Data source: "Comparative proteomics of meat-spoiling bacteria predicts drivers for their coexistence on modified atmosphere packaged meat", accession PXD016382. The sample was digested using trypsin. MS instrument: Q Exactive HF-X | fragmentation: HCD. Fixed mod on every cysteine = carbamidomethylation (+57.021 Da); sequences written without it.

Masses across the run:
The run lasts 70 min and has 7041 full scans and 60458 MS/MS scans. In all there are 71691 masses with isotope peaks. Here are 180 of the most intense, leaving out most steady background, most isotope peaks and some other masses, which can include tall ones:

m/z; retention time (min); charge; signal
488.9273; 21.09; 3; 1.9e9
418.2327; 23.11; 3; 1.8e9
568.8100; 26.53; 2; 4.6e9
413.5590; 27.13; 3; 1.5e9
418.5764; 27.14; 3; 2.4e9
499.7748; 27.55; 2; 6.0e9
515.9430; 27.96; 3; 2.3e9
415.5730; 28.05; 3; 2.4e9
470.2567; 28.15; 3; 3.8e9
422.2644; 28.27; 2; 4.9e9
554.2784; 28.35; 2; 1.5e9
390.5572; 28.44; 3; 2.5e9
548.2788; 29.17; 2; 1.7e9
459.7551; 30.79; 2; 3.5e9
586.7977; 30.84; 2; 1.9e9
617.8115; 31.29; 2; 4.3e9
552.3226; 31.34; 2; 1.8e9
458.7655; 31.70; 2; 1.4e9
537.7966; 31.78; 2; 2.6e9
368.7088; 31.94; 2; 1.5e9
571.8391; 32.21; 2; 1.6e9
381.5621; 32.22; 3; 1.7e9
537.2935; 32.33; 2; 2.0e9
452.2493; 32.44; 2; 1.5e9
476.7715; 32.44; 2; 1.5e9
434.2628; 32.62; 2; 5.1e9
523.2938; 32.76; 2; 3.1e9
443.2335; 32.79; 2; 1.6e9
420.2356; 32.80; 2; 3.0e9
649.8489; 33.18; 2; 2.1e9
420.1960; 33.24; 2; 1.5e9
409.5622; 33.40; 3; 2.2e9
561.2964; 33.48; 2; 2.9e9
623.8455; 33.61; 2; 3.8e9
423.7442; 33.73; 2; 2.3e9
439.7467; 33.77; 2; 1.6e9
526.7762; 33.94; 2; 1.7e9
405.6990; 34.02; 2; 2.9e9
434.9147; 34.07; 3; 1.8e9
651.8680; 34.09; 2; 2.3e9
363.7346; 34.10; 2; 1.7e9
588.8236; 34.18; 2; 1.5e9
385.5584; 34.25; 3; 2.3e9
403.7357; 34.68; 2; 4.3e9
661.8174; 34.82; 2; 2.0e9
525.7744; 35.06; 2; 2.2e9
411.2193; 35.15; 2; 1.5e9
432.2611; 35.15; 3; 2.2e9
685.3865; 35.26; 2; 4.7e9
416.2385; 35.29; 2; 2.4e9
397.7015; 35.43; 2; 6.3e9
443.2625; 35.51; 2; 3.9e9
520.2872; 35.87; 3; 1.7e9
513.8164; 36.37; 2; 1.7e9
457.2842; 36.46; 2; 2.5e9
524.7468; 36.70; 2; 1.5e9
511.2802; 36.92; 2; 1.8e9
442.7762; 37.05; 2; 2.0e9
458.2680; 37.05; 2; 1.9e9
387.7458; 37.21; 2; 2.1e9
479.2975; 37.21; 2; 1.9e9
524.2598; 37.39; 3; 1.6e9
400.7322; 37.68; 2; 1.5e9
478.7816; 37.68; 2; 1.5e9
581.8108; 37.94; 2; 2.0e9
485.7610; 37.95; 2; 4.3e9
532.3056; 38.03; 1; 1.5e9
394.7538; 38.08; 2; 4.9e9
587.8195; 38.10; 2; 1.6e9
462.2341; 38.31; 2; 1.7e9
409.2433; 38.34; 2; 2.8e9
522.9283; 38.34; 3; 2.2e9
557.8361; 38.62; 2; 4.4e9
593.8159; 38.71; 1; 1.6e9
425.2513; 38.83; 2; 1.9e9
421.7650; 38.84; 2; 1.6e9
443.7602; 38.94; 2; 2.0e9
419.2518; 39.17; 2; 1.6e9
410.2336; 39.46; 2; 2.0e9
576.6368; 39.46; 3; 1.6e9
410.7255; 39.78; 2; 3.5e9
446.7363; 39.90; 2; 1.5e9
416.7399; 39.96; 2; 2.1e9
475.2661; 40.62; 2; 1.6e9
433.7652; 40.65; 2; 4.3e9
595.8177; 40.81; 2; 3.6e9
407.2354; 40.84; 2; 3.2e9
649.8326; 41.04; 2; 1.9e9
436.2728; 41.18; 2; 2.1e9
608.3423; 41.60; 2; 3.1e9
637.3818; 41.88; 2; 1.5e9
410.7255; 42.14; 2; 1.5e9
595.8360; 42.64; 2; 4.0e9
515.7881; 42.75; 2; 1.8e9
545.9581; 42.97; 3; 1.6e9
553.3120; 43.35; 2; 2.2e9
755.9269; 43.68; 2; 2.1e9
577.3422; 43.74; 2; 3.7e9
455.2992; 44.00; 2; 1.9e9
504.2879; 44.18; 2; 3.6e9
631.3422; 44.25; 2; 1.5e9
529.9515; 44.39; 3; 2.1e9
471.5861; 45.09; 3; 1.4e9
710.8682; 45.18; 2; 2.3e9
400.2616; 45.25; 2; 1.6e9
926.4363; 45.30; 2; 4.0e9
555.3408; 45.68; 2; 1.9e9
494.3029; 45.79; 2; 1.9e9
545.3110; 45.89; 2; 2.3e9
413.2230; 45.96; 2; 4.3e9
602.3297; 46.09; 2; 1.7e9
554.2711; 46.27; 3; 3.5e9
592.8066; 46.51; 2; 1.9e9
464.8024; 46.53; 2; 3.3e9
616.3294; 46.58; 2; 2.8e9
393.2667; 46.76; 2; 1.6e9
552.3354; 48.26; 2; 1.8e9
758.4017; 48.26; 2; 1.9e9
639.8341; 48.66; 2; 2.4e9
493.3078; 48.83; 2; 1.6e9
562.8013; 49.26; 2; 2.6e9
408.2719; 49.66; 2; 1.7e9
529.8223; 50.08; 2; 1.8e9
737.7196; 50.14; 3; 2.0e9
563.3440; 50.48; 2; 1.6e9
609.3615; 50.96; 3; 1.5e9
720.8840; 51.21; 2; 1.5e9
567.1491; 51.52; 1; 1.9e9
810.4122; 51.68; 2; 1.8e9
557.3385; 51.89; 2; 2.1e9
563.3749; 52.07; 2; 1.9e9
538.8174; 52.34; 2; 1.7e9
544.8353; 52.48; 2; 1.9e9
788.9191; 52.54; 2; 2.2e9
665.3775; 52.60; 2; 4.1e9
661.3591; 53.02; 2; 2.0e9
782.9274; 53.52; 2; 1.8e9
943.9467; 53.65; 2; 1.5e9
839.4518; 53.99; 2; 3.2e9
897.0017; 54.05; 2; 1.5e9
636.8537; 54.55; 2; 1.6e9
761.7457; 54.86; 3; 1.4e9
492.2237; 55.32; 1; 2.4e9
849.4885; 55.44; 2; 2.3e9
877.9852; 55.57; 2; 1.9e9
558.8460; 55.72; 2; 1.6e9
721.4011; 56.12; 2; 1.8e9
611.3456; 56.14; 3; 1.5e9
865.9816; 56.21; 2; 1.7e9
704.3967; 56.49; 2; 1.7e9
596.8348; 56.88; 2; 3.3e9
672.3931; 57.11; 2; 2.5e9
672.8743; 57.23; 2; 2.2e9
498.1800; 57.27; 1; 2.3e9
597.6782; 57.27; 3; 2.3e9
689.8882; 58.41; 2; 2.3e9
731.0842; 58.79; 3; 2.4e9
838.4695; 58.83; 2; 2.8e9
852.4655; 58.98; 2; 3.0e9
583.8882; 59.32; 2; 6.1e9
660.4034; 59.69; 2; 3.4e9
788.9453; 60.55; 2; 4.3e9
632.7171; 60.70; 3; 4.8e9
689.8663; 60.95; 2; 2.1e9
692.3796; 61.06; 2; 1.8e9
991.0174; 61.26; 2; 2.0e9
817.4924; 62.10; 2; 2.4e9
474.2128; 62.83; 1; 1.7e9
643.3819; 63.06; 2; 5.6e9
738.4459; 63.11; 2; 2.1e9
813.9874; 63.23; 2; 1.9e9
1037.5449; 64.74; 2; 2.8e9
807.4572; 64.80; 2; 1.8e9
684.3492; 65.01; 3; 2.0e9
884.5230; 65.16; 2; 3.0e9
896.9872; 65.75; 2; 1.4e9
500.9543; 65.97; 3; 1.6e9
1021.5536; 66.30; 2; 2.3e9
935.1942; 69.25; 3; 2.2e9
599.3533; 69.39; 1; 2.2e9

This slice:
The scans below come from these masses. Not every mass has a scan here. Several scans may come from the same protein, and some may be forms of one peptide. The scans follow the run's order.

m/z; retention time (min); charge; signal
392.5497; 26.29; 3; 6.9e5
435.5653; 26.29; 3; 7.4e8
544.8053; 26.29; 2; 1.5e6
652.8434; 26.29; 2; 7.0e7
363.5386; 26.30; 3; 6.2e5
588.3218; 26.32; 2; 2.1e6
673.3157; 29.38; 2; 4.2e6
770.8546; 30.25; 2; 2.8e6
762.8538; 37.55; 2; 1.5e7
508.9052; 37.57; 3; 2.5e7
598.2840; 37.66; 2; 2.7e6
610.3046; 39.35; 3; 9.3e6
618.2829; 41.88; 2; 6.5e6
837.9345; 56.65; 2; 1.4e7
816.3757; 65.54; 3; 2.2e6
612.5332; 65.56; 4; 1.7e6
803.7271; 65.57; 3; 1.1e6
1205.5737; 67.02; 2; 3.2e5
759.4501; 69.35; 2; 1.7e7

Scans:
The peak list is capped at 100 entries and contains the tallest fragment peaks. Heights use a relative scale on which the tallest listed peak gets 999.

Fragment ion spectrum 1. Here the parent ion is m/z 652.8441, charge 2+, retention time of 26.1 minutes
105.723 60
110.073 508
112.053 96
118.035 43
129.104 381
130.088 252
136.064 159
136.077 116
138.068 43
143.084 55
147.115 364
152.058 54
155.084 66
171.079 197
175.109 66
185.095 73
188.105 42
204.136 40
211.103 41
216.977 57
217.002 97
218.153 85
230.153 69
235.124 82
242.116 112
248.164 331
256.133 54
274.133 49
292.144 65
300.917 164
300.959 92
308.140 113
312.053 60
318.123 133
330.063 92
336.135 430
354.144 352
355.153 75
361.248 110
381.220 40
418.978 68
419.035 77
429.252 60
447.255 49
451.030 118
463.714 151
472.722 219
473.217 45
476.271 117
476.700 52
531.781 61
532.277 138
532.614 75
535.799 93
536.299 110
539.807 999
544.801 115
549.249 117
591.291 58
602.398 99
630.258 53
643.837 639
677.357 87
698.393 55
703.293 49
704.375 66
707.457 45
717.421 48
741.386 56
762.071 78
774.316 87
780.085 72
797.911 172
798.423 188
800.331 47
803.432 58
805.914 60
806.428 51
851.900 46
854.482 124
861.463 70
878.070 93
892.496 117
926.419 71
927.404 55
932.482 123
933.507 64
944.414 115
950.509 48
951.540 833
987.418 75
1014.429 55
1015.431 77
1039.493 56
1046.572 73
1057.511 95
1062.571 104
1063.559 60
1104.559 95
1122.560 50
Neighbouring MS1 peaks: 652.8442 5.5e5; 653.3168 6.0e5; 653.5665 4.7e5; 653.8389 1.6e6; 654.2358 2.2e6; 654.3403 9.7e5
Annotated peaks: imm. H = 110.073, y1-H2O = 129.104, y1-NH3 = 130.088, y1 = 147.115, y2-H2O = 230.153, internal HP = 235.124, y2 = 248.164, b3-H2O = 336.135, b3 = 354.144, y3 = 361.248, b8-H2O 2+ = 463.714, b8 2+ = 472.722, y8 2+ = 476.271, y9-H2O 2+ = 535.799, y9-H2O 2+ 13C = 536.299, y9 2+ = 544.801, internal PHDIQ = 591.291, y5 = 602.398, precursor-H2O 2+ = 643.837, b6 = 703.293, internal PHDIQI = 704.375, y6 = 717.421, y7 = 854.482, b8-H2O = 926.419, b8-NH3 = 927.404, y8-H2O = 933.507, b8 = 944.414, y8 = 951.540, b9-H2O = 1039.493, b9 = 1057.511
Likeliest peptide: ESHPHDIQITK - 99%

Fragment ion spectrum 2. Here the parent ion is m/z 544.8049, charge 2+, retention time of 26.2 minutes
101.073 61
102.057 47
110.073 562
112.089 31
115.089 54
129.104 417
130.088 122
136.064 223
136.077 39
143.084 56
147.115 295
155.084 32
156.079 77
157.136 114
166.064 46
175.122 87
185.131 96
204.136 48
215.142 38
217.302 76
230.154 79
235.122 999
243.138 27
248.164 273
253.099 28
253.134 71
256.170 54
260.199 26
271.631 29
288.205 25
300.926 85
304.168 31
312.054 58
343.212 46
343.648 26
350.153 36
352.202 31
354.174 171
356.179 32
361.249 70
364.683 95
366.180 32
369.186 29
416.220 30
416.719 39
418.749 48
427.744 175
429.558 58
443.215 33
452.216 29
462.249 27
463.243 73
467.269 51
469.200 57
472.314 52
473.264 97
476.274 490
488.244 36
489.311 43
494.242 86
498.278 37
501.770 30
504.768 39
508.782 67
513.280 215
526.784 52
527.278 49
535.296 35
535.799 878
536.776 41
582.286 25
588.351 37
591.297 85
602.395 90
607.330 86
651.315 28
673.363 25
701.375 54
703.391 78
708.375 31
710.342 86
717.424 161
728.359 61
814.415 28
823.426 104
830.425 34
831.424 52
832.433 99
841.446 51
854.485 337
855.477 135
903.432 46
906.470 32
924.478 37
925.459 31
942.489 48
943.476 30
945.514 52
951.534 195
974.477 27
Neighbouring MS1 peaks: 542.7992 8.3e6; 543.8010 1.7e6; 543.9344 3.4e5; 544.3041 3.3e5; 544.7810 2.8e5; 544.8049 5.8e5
Against scan 1, the neutral mass is about 216.08 Da lighter. The two peak together, so the shorter may have broken off the longer in the ion source. The peaks in common include scan 1's y1, y2, y3, y5, y6, y7, y8 and y8 2+. Moved by the same mass, divided by the ion's charge: scan 1's b8 2+ to 364.683 (b6 2+ here), b9 to 841.446 (b7 here).
Annotated peaks: imm. Q = 101.073, imm. H = 110.073, y1-H2O = 129.104, y1-NH3 = 130.088, y1 = 147.115, internal IT = 215.142, y2-H2O = 230.154, b2 = 235.122, y2 = 248.164, internal HD = 253.099, internal PHD = 350.153, b3-H2O = 354.174, y3 = 361.249, b6 2+ = 364.683, internal HDI = 366.180, y7 2+ = 427.744, y8-H2O 2+ = 467.269, b4-H2O = 469.200, y8 2+ = 476.274, y4 = 489.311, internal HDIQ = 494.242, precursor-H2O 2+ = 535.799, b5-H2O = 582.286, internal PHDIQ = 591.297, y5 = 602.395, b6-H2O = 710.342, y6 = 717.424, b6 = 728.359, b7-H2O = 823.426, b7 = 841.446, y7 = 854.485, b8-H2O = 924.478, b8-NH3 = 925.459, b8 = 942.489, y8 = 951.534
Likeliest peptide: HPHDIQITK - 99%

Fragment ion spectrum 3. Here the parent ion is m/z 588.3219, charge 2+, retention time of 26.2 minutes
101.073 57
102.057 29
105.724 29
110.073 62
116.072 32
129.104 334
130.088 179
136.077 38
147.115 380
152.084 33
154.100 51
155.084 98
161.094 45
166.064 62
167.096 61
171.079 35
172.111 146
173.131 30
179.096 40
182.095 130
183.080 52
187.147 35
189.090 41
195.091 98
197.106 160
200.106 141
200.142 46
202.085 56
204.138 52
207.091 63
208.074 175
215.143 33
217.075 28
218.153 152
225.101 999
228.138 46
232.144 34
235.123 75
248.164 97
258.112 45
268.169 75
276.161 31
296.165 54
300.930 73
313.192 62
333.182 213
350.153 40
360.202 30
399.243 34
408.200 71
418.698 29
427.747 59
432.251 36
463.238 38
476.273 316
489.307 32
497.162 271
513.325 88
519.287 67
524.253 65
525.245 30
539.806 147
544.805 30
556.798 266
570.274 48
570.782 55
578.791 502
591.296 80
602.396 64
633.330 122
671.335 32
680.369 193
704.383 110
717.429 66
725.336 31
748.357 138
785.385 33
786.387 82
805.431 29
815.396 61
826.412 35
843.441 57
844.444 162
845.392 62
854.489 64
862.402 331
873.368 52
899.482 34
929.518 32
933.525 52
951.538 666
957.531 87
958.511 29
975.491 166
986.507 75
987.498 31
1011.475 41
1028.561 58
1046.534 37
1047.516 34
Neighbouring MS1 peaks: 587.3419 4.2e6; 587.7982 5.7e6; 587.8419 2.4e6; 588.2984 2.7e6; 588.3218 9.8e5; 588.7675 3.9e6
Against scan 2, this peptide measures about 87.03 Da heavier. The two peak together, so the shorter may have broken off the longer in the ion source. Shared peaks include scan 2's y2, y4, y5, y6, y7, y7 2+, y8 and y8 2+. Moved by the same mass, divided by the ion's charge: that scan's b6 to 815.396 (b7 here), b6 2+ to 408.200 (b7 2+ here).
Annotated peaks: imm. Q = 101.073, imm. H = 110.073, y1-H2O = 129.104, y1-NH3 = 130.088, y1 = 147.115, a2 = 197.106, b2-H2O = 207.091, b2 = 225.101, y2 = 248.164, internal PHD = 350.153, b7 2+ = 408.200, y7 2+ = 427.747, internal PHDI = 463.238, y8 2+ = 476.273, y4 = 489.307, y9 2+ = 544.805, internal PHDIQ = 591.296, y5 = 602.396, internal PHDIQI = 704.383, y6 = 717.429, b7 = 815.396, y7 = 854.489, y8-H2O = 933.525, y8 = 951.538
Likeliest peptide: SHPHDIQITK - 99%

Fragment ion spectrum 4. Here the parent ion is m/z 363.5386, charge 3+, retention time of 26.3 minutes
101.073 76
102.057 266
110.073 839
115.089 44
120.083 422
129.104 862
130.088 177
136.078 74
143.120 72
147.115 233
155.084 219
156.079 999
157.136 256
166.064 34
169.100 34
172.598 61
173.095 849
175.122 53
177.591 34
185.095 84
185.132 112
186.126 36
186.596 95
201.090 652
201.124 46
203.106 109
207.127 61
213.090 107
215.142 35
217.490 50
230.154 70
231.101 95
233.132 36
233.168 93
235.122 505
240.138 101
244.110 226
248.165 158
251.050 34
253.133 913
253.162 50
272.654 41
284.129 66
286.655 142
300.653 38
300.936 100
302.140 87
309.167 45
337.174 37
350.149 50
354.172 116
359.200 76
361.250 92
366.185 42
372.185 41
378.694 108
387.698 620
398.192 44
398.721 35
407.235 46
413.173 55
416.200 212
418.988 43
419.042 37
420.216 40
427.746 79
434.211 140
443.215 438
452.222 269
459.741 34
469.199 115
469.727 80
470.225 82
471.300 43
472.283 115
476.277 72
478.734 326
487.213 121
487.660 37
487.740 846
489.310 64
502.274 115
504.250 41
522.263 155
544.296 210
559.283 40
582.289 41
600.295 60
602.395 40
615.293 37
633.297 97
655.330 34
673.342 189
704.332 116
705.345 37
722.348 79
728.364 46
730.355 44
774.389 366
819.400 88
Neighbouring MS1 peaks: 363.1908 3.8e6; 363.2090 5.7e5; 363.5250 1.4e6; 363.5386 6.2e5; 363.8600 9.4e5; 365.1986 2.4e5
Same neutral mass as scan 2, in a different charge state and at about the same time. The peaks in common include that scan's b6, y1, y2, y3, y4, y5, y7 2+ and y8 2+.
Annotated peaks: imm. Q = 101.073, imm. H = 110.073, y1-H2O = 129.104, y1-NH3 = 130.088, y1 = 147.115, b3-H2O 2+ = 177.591, b3 2+ = 186.596, a2 = 207.127, y2-H2O = 230.154, b2 = 235.122, b4 2+ = 244.110, y2 = 248.165, b5 2+ = 300.653, internal PHD = 350.149, b3-H2O = 354.172, y3 = 361.250, internal HDI = 366.185, b3 = 372.185, y7 2+ = 427.746, b4-H2O = 469.199, y4-H2O = 471.300, y4-NH3 = 472.283, y8 2+ = 476.277, b4 = 487.213, y4 = 489.310, b5-H2O = 582.289, b5 = 600.295, y5 = 602.395, b6 = 728.364
Likeliest peptide: HPHDIQITK - 99%

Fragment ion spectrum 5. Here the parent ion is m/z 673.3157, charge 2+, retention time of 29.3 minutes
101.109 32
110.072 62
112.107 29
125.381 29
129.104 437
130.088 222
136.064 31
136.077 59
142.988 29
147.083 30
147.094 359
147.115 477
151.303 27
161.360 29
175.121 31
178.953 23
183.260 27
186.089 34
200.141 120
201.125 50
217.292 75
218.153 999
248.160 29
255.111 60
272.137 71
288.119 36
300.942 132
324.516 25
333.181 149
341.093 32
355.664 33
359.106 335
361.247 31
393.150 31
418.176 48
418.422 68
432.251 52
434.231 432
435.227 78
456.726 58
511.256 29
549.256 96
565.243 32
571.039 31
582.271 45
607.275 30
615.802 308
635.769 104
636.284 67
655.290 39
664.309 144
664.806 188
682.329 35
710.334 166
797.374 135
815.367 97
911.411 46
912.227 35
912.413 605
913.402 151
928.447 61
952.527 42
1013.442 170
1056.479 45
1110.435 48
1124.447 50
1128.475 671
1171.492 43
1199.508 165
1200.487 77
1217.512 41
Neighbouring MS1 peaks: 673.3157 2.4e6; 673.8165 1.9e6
Annotated peaks: imm. K = 101.109, y1-H2O = 129.104, y1-NH3 = 130.088, imm. Y = 136.077, y1 = 147.115, y2-H2O = 200.141, y2-NH3 = 201.125, y2 = 218.153, b2-NH3 = 255.111, b2 = 272.137, y3 = 333.181, b5 2+ = 355.664, b3-NH3 = 418.176, y4 = 434.231, y5 = 549.256, b4-NH3 = 565.243, b4 = 582.271, y10-NH3 2+ = 607.275, y10 2+ = 615.802, y6 = 636.284, precursor-H2O 2+ = 664.309, precursor-NH3 2+ = 664.806, b5 = 710.334, b6 = 797.374, y8 = 911.411, b8 = 1013.442, y9-H2O = 1056.479, b9 = 1128.475, b10 = 1199.508
Likeliest peptide: DRYFQSN[Deamidated]TDAK - 99%

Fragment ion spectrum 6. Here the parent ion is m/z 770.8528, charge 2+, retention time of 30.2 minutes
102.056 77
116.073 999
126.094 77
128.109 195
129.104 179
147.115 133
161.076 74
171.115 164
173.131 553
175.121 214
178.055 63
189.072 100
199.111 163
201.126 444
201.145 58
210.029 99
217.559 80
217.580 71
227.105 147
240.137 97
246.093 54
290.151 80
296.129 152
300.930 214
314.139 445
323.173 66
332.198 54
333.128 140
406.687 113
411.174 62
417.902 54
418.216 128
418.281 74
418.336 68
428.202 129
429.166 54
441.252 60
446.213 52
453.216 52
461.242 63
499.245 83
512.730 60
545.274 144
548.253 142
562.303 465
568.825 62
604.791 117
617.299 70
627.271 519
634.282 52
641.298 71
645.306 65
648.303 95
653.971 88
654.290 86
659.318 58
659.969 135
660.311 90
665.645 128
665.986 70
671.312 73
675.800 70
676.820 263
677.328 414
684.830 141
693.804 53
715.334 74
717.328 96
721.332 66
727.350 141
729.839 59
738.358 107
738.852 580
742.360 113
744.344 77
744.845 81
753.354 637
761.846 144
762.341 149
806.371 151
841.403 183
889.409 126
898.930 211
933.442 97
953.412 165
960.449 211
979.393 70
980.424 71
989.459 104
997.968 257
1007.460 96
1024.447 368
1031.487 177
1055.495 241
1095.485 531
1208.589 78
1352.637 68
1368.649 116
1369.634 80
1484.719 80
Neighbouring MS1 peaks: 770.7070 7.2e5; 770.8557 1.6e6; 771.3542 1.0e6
Annotated peaks: imm. E = 102.056, a2 = 161.076, y1 = 175.121, b2 = 189.072, b3 = 246.093, y2 = 290.151, b4 = 333.128, a5 = 418.216, b5-H2O = 428.202, b5 = 446.213, b6-H2O = 499.245, y9 2+ = 512.730, y5-NH3 = 545.274, y10 2+ = 548.253, y5 = 562.303, y11 2+ = 604.791, y12 2+ = 648.303, y6-H2O = 659.318, y6-NH3 = 660.311, y13 2+ = 676.820, y6 = 677.328, precursor-CH4SO 2+ = 738.852, precursor-H2O 2+ = 761.846, precursor-NH3 2+ = 762.341, y7 = 806.371, y8-CH4SO = 889.409, y8 = 953.412, y9-CH4SO = 960.449, b10 = 979.393, y9 = 1024.447, y10-CH4SO = 1031.487, y10 = 1095.485, y11 = 1208.589, y13 = 1352.637
Likeliest peptide: GMGSLAAM[Oxidation]EN[Deamidated]GSKDR - 99%

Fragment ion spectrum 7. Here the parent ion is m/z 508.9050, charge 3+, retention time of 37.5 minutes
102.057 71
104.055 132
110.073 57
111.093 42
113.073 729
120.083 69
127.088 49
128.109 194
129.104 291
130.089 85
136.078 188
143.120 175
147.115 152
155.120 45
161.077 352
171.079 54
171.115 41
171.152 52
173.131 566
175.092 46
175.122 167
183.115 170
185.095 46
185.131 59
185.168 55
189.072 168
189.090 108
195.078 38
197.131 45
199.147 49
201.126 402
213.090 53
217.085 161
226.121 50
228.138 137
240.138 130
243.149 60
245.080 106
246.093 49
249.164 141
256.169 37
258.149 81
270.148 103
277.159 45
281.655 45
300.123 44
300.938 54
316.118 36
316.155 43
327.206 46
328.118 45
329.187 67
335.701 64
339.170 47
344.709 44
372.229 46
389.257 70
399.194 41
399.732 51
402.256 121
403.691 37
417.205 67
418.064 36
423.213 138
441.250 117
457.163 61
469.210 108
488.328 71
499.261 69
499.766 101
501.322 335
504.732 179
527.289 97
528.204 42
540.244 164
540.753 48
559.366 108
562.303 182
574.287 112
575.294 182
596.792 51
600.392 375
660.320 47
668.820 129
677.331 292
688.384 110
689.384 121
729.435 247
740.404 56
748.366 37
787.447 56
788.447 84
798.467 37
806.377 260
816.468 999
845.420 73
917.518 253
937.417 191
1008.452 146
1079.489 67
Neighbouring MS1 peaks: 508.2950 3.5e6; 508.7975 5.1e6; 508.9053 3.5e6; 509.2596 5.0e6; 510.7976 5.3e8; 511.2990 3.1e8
Relative to scan 6, the neutral mass is about 16.00 Da lighter. Recurring here: scan 6's b2, b3, y1, y5, y6 and y7. Moved by the same mass, divided by the ion's charge: scan 6's y8 to 937.417, y9 to 1008.452, y9 2+ to 504.732, y10 to 1079.489, y10 2+ to 540.244.
Annotated peaks: imm. E = 102.057, imm. M = 104.055, a2 = 161.077, y1 = 175.122, b2 = 189.072, internal GSL-H2O = 240.138, b3 = 246.093, internal LAA = 256.169, internal GSL = 258.149, y5 2+ = 281.655, internal GSLA = 329.187, y6 2+ = 339.170, y7 2+ = 403.691, y8 2+ = 469.210, y9 2+ = 504.732, y10 2+ = 540.244, y5 = 562.303, y11 2+ = 596.792, y13 2+ = 668.820, y6 = 677.331, y7 = 806.377, y8 = 937.417, y9 = 1008.452, y10 = 1079.489
Likeliest peptide: GMGSLAAMEN[Deamidated]GSKDR - 99%

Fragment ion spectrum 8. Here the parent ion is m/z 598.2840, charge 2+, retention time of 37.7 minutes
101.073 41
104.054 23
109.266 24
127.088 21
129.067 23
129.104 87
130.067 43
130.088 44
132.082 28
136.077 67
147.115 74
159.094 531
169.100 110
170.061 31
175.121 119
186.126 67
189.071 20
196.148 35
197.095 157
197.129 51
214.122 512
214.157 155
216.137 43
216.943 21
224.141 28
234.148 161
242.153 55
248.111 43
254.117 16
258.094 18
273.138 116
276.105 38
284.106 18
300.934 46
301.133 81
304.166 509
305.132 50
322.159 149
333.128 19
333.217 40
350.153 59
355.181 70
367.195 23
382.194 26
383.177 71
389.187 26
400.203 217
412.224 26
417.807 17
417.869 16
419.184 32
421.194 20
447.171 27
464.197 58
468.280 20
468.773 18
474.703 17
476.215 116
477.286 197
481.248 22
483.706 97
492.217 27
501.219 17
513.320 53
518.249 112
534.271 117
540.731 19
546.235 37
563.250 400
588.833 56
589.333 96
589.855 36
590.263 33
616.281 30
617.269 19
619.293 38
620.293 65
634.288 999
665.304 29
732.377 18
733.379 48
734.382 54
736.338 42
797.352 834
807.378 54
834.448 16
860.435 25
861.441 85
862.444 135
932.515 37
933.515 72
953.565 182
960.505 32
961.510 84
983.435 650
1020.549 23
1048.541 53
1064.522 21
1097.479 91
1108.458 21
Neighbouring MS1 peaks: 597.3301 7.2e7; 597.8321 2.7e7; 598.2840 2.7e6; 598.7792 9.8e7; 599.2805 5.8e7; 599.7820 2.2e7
Annotated peaks: imm. M = 104.054, y1-H2O = 129.104, y1-NH3 = 130.088, y1 = 147.115, b2 = 189.071, y2-H2O = 216.137, y2 = 234.148, a3 = 248.111, b3-H2O = 258.094, b3 = 276.105, b4 = 389.187, y6 = 665.304, y7 = 736.338, y8 = 807.378, y11 = 1064.522
Likeliest peptide: MGSLAAMENGSK - 85%

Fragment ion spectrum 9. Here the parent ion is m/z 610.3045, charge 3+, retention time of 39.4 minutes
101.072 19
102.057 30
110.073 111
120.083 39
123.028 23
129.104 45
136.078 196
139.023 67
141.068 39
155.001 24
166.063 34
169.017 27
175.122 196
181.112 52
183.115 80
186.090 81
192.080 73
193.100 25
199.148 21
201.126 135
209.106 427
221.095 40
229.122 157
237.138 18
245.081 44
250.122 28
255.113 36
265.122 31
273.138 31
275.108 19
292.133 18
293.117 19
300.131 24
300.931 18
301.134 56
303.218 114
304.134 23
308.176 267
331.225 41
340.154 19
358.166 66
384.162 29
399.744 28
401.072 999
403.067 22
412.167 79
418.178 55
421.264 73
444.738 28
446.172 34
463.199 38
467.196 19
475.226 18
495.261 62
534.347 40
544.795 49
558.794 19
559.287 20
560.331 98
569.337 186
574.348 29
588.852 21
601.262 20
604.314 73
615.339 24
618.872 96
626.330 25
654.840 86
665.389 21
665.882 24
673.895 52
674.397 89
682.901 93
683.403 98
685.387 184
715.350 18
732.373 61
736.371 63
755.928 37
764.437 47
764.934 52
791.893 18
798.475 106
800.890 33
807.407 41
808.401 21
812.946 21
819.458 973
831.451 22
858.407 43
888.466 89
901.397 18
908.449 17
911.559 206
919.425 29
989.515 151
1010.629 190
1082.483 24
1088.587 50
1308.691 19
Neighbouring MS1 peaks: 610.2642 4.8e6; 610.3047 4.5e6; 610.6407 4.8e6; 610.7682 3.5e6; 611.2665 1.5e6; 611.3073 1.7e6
Annotated peaks: imm. Q = 101.072, imm. E = 102.057, imm. Y = 136.078, y1 = 175.122, a2 = 201.126, b2 = 229.122, y2 = 303.218, b3-H2O = 340.154, b3 = 358.166, internal YGY = 384.162, y8 2+ = 444.738, y9 2+ = 495.261, y10 2+ = 544.795, y5 = 604.314, y11 2+ = 626.330, y12 2+ = 654.840, y6-NH3 = 715.350, y6 = 732.373, y13 2+ = 736.371, y14-H2O 2+ = 791.893, y14 2+ = 800.890, y7 = 831.451, y15 2+ = 858.407, y8 = 888.466, y9 = 989.515, y10 = 1088.587
Likeliest peptide: LDEYGYVTGVQGEDKR - 99%
Probable co-eluting peptide: AHVILPYHIR (2+), giving b2 = 209.106, b3 = 308.176, b4 = 421.264, b5 = 534.347, y5 = 685.387, y6 = 798.475, y7 = 911.559, y8 = 1010.629

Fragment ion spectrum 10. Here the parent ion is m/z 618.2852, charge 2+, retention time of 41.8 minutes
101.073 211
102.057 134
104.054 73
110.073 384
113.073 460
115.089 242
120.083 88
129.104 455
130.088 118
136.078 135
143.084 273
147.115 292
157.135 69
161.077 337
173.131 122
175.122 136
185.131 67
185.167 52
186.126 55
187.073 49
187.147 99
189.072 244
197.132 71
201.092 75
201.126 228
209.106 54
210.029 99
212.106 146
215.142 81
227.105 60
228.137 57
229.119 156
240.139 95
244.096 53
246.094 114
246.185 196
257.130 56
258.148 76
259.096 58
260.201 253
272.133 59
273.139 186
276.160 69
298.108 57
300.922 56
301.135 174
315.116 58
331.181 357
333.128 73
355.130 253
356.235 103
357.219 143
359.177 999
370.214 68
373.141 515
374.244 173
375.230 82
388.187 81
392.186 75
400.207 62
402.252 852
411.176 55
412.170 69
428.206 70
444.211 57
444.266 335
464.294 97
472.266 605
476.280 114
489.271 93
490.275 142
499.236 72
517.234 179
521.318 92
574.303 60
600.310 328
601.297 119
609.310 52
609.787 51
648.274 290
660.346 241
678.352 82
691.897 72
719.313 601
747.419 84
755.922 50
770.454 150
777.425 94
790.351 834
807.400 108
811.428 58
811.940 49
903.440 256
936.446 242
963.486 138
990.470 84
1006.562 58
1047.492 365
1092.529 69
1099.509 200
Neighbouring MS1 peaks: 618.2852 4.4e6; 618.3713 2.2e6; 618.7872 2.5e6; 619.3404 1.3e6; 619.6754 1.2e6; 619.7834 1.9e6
Against scan 7, this peptide measures about 289.14 Da lighter. Recurring here: that scan's b2 and b3. Shifted by that mass: scan 7's y6 to 388.187 (y4 here), y7 to 517.234 (y5 here), y8 to 648.274 (y6 here), y9 to 719.313 (y7 here), y10 to 790.351 (y8 here).
Annotated peaks: imm. E = 102.057, imm. M = 104.054, y1-H2O = 129.104, y1-NH3 = 130.088, y1 = 147.115, a2 = 161.077, b2 = 189.072, internal GSL-H2O = 240.139, b3 = 246.094, internal GSL = 258.148, b4-H2O = 315.116, b4 = 333.128, y4 = 388.187, b5-H2O = 428.206, b6-H2O = 499.236, y5 = 517.234, y6 = 648.274, y7 = 719.313, y8 = 790.351, y9 = 903.440, y10 = 990.470, y11 = 1047.492
Likeliest peptide: GMGSLAAMEN[Ammonia-loss]GSK - 70%

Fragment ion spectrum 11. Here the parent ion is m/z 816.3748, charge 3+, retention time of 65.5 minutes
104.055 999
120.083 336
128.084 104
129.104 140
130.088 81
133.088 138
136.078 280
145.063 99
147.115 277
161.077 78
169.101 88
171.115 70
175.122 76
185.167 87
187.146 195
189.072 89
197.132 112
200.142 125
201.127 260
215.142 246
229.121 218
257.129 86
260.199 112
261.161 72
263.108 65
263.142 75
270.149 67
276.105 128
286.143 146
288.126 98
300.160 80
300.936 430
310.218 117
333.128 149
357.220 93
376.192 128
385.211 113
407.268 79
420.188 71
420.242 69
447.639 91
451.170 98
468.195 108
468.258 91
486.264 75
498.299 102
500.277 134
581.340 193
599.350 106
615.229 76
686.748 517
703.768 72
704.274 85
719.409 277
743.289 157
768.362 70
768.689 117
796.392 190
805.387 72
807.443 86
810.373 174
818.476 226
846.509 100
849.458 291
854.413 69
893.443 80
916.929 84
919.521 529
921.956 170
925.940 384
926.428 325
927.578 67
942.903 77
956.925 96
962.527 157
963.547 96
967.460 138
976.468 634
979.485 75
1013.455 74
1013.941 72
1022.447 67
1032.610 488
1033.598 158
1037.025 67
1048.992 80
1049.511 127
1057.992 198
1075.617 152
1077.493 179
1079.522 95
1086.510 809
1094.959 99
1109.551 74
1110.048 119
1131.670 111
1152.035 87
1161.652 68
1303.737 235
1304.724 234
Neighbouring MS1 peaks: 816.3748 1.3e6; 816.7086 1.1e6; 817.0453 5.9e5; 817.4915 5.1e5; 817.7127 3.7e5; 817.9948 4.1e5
Annotated peaks: imm. M = 104.055, imm. F = 120.083, y1-H2O = 129.104, y1-NH3 = 130.088, imm. Y = 136.078, b2 = 145.063, y1 = 147.115, y2 = 260.199, b3 = 276.105, b4 = 333.128, y3 = 407.268, precursor-H2O 3+ = 810.373, y7 = 849.458, y16-H2O 2+ = 916.929, y16 2+ = 925.940, y8 = 962.527, y17-H2O 2+ = 967.460, y17 2+ = 976.468, y18-H2O 2+ = 1048.992, y18 2+ = 1057.992, y9 = 1075.617, y19-H2O 2+ = 1077.493, y19 2+ = 1086.510, y20 2+ = 1152.035
Likeliest peptide: SGMGYTGSDSIYDLIENAQFIK, carrying a calcium ion in place of two protons (+37.947 Da) at an undetermined site - 90%

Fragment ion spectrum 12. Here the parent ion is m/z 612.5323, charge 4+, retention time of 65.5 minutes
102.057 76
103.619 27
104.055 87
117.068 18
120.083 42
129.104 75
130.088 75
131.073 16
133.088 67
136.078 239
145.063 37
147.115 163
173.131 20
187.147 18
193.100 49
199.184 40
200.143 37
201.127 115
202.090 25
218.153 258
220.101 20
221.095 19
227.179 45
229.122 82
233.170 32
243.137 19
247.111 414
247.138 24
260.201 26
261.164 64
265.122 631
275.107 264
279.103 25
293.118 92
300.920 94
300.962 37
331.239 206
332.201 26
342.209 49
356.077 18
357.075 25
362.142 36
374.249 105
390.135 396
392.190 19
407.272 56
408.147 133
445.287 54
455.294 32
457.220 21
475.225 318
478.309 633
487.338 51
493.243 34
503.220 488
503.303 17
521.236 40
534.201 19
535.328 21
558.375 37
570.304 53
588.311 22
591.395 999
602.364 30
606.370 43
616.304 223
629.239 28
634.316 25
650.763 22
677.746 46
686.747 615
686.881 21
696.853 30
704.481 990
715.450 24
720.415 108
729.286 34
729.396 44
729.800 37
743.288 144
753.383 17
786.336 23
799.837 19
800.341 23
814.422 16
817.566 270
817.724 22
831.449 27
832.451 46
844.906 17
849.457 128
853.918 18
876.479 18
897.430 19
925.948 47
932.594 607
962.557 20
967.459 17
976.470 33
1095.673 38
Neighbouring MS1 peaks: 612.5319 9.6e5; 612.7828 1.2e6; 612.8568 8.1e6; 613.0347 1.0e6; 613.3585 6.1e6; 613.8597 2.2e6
Annotated peaks: imm. E = 102.057, imm. M = 104.055, a2 = 117.068, imm. F = 120.083, y1-H2O = 129.104, y1-NH3 = 130.088, imm. Y = 136.078, b2 = 145.063, y1 = 147.115, y2 = 260.201, y3 = 407.272, y4 = 535.328, y5 = 606.370, y6 = 720.415, y7-H2O = 831.449, y14-H2O 2+ = 844.906, y7 = 849.457, y14 2+ = 853.918, y15 2+ = 897.430, y16 2+ = 925.948, y8 = 962.557, y17-H2O 2+ = 967.459, y17 2+ = 976.470
Likeliest peptide: SGMGYTGSDSIYDLIENAQFIK with a calcium ion in place of two protons (+37.947 Da) (unlocalised) - 40%

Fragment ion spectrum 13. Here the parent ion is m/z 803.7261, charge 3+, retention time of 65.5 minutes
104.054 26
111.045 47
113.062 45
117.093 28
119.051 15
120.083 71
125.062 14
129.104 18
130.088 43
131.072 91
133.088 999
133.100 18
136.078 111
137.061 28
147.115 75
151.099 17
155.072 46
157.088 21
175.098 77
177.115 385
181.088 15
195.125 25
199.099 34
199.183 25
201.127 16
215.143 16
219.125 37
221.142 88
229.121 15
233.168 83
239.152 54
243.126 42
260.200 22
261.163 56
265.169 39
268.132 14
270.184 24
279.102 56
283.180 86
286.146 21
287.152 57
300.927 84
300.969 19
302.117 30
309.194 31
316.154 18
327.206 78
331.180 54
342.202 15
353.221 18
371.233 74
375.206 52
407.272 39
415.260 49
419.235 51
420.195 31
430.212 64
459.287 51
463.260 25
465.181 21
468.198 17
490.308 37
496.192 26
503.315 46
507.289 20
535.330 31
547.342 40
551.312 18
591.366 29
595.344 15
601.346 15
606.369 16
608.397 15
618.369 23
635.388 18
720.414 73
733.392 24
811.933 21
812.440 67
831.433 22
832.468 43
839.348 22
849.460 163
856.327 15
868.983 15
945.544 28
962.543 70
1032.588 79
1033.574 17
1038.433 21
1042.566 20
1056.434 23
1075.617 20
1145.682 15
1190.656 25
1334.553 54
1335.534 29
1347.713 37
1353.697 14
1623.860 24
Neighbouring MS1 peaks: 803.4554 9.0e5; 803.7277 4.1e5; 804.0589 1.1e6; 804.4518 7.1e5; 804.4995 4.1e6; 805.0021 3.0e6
Compared with scan 11, this peptide measures about 37.95 Da lighter. Recurring here: scan 11's y1, y2, y3, y7, y8 and y9.
Annotated peaks: imm. M = 104.054, imm. F = 120.083, y1-H2O = 129.104, y1-NH3 = 130.088, imm. Y = 136.078, y1 = 147.115, y2 = 260.200, y3 = 407.272, a5 = 468.198, b5 = 496.192, y4 = 535.330, y5 = 606.369, y6 = 720.414, y7 = 849.460, b9 = 856.327, y8 = 962.543, b11-H2O = 1038.433, b11 = 1056.434, y9 = 1075.617, y10 = 1190.656, b13 = 1334.553
Likeliest peptide: SGMGYTGSDSIYDLIENAQFIK - 99%

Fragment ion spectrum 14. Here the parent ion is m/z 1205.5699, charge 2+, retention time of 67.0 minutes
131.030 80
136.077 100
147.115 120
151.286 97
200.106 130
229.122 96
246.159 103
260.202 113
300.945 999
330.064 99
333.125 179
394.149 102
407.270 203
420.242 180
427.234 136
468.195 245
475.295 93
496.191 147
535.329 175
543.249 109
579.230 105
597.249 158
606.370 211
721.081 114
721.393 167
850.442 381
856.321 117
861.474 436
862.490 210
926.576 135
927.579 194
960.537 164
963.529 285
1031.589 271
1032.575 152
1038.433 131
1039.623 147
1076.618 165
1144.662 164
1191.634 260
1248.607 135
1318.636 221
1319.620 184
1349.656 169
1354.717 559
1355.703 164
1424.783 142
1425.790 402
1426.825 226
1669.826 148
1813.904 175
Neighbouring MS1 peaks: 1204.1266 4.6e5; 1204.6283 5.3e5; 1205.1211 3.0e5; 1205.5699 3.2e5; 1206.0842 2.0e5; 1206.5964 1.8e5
Against scan 13, the neutral mass is about 0.97 Da heavier. Shared peaks include that scan's b5, b9, y1, y2, y3, y4 and y5. Moved by the same mass: scan 13's y6 to 721.393, y7 to 850.442, y8 to 963.529, y10 to 1191.634.
Annotated peaks: imm. Y = 136.077, y1 = 147.115, y2 = 260.202, b4 = 333.125, y3 = 407.270, a5 = 468.195, b5 = 496.191, y4 = 535.329, b6-H2O = 579.230, b6 = 597.249, y5 = 606.370, y6 = 721.393, y7 = 850.442, b9 = 856.321, y8 = 963.529, b11-H2O = 1038.433, y9 = 1076.618, y10 = 1191.634, y11 = 1354.717, y14 = 1669.826, y16 = 1813.904
Likeliest peptide: SGMGYTGSDSIYDLIEN[Deamidated]AQFIK - 99%

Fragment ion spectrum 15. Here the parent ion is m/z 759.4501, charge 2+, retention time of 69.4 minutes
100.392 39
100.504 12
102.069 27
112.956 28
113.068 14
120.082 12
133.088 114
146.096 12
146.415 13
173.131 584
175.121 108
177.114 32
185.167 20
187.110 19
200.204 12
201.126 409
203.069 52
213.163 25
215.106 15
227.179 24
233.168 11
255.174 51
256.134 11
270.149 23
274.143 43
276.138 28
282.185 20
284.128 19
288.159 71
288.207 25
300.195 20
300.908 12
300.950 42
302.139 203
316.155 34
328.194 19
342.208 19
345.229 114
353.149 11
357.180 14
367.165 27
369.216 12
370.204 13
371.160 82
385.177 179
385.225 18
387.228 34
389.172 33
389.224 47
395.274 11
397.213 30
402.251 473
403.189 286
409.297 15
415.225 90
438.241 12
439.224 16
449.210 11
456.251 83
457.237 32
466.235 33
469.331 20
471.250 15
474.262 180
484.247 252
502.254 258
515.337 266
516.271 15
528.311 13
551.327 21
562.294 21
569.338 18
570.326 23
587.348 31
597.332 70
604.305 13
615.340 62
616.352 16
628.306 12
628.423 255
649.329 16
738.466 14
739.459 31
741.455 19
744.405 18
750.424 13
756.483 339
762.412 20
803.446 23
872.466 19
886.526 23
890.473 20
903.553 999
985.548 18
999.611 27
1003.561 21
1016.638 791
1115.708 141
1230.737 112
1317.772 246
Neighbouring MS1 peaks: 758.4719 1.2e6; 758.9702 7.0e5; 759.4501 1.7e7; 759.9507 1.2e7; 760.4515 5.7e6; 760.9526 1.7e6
Annotated peaks: imm. F = 120.082, a2 = 173.131, y1 = 175.121, internal VI-CO = 185.167, internal DV-CO = 187.110, b2 = 201.126, internal SD = 203.069, internal VI = 213.163, internal DV = 215.106, internal LI = 227.179, b3-H2O = 270.149, internal FQ = 276.138, internal SDV-H2O = 284.128, b3 = 288.159, y2 = 288.207, internal SDV = 302.139, internal LSD = 316.155, internal DVI = 328.194, y3 = 345.229, b4-H2O = 385.177, y4-NH3 = 385.225, internal IFQ = 389.224, y4 = 402.251, b4 = 403.189, internal LSDV = 415.225, a5 = 474.262, b5-H2O = 484.247, b5 = 502.254, y5 = 515.337, a6 = 587.348, b6-H2O = 597.332, b6 = 615.340, y6 = 628.423, y7-NH3 = 739.459, b7-H2O = 744.405, y7 = 756.483, b7 = 762.412, b8-H2O = 872.466, y8-NH3 = 886.526, b8 = 890.473, y8 = 903.553, b9-H2O = 985.548, y9-NH3 = 999.611, b9 = 1003.561, y9 = 1016.638, y10 = 1115.708, y11 = 1230.737, y12 = 1317.772
Likeliest peptide: SLSDVIFQLIGGLR - 99%

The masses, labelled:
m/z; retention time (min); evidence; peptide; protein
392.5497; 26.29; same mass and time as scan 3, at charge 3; SHPHDIQITK; guaB
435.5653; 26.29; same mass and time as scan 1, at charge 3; ESHPHDIQITK; guaB
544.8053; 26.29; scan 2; HPHDIQITK; guaB
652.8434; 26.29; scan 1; ESHPHDIQITK; guaB
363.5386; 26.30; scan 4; HPHDIQITK; guaB
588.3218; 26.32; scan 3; SHPHDIQITK; guaB
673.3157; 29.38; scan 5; DRYFQSN[Deamidated]TDAK; guaB
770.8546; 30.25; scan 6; GMGSLAAM[Oxidation]EN[Deamidated]GSKDR; guaB
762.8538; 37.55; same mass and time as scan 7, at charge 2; GMGSLAAMEN[Deamidated]GSKDR; guaB
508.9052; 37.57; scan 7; GMGSLAAMEN[Deamidated]GSKDR; guaB
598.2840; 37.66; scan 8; MGSLAAMENGSK; guaB
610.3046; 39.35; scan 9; LDEYGYVTGVQGEDKR; MarR family transcriptional regulator (A0A1D2JW39)
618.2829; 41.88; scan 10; GMGSLAAMEN[Ammonia-loss]GSK (uncertain); guaB, if the peptide is right
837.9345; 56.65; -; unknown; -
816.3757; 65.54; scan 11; SGMGYTGSDSIYDLIENAQFIK and a calcium ion in place of two protons (+37.947 Da), position not fixed by the fragments; guaB
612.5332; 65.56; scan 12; SGMGYTGSDSIYDLIENAQFIK with a calcium ion in place of two protons (+37.947 Da) (unlocalised) (only a guess); guaB, if the peptide is right
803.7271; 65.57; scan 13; SGMGYTGSDSIYDLIENAQFIK; guaB
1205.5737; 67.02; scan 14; SGMGYTGSDSIYDLIEN[Deamidated]AQFIK; guaB
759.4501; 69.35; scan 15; SLSDVIFQLIGGLR; guaB

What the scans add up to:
- Scans 1, 2, 3, 4, 5, 6, 7, 8, 11, 13, 14 and 15: 8 peptides of Inosine-5'-monophosphate dehydrogenase (guaB, A0A1D2KFH5). These scans cover residues 390-413, 429-464 and 472-482 of its 491 residues. Scans 10 and 12 may belong here too.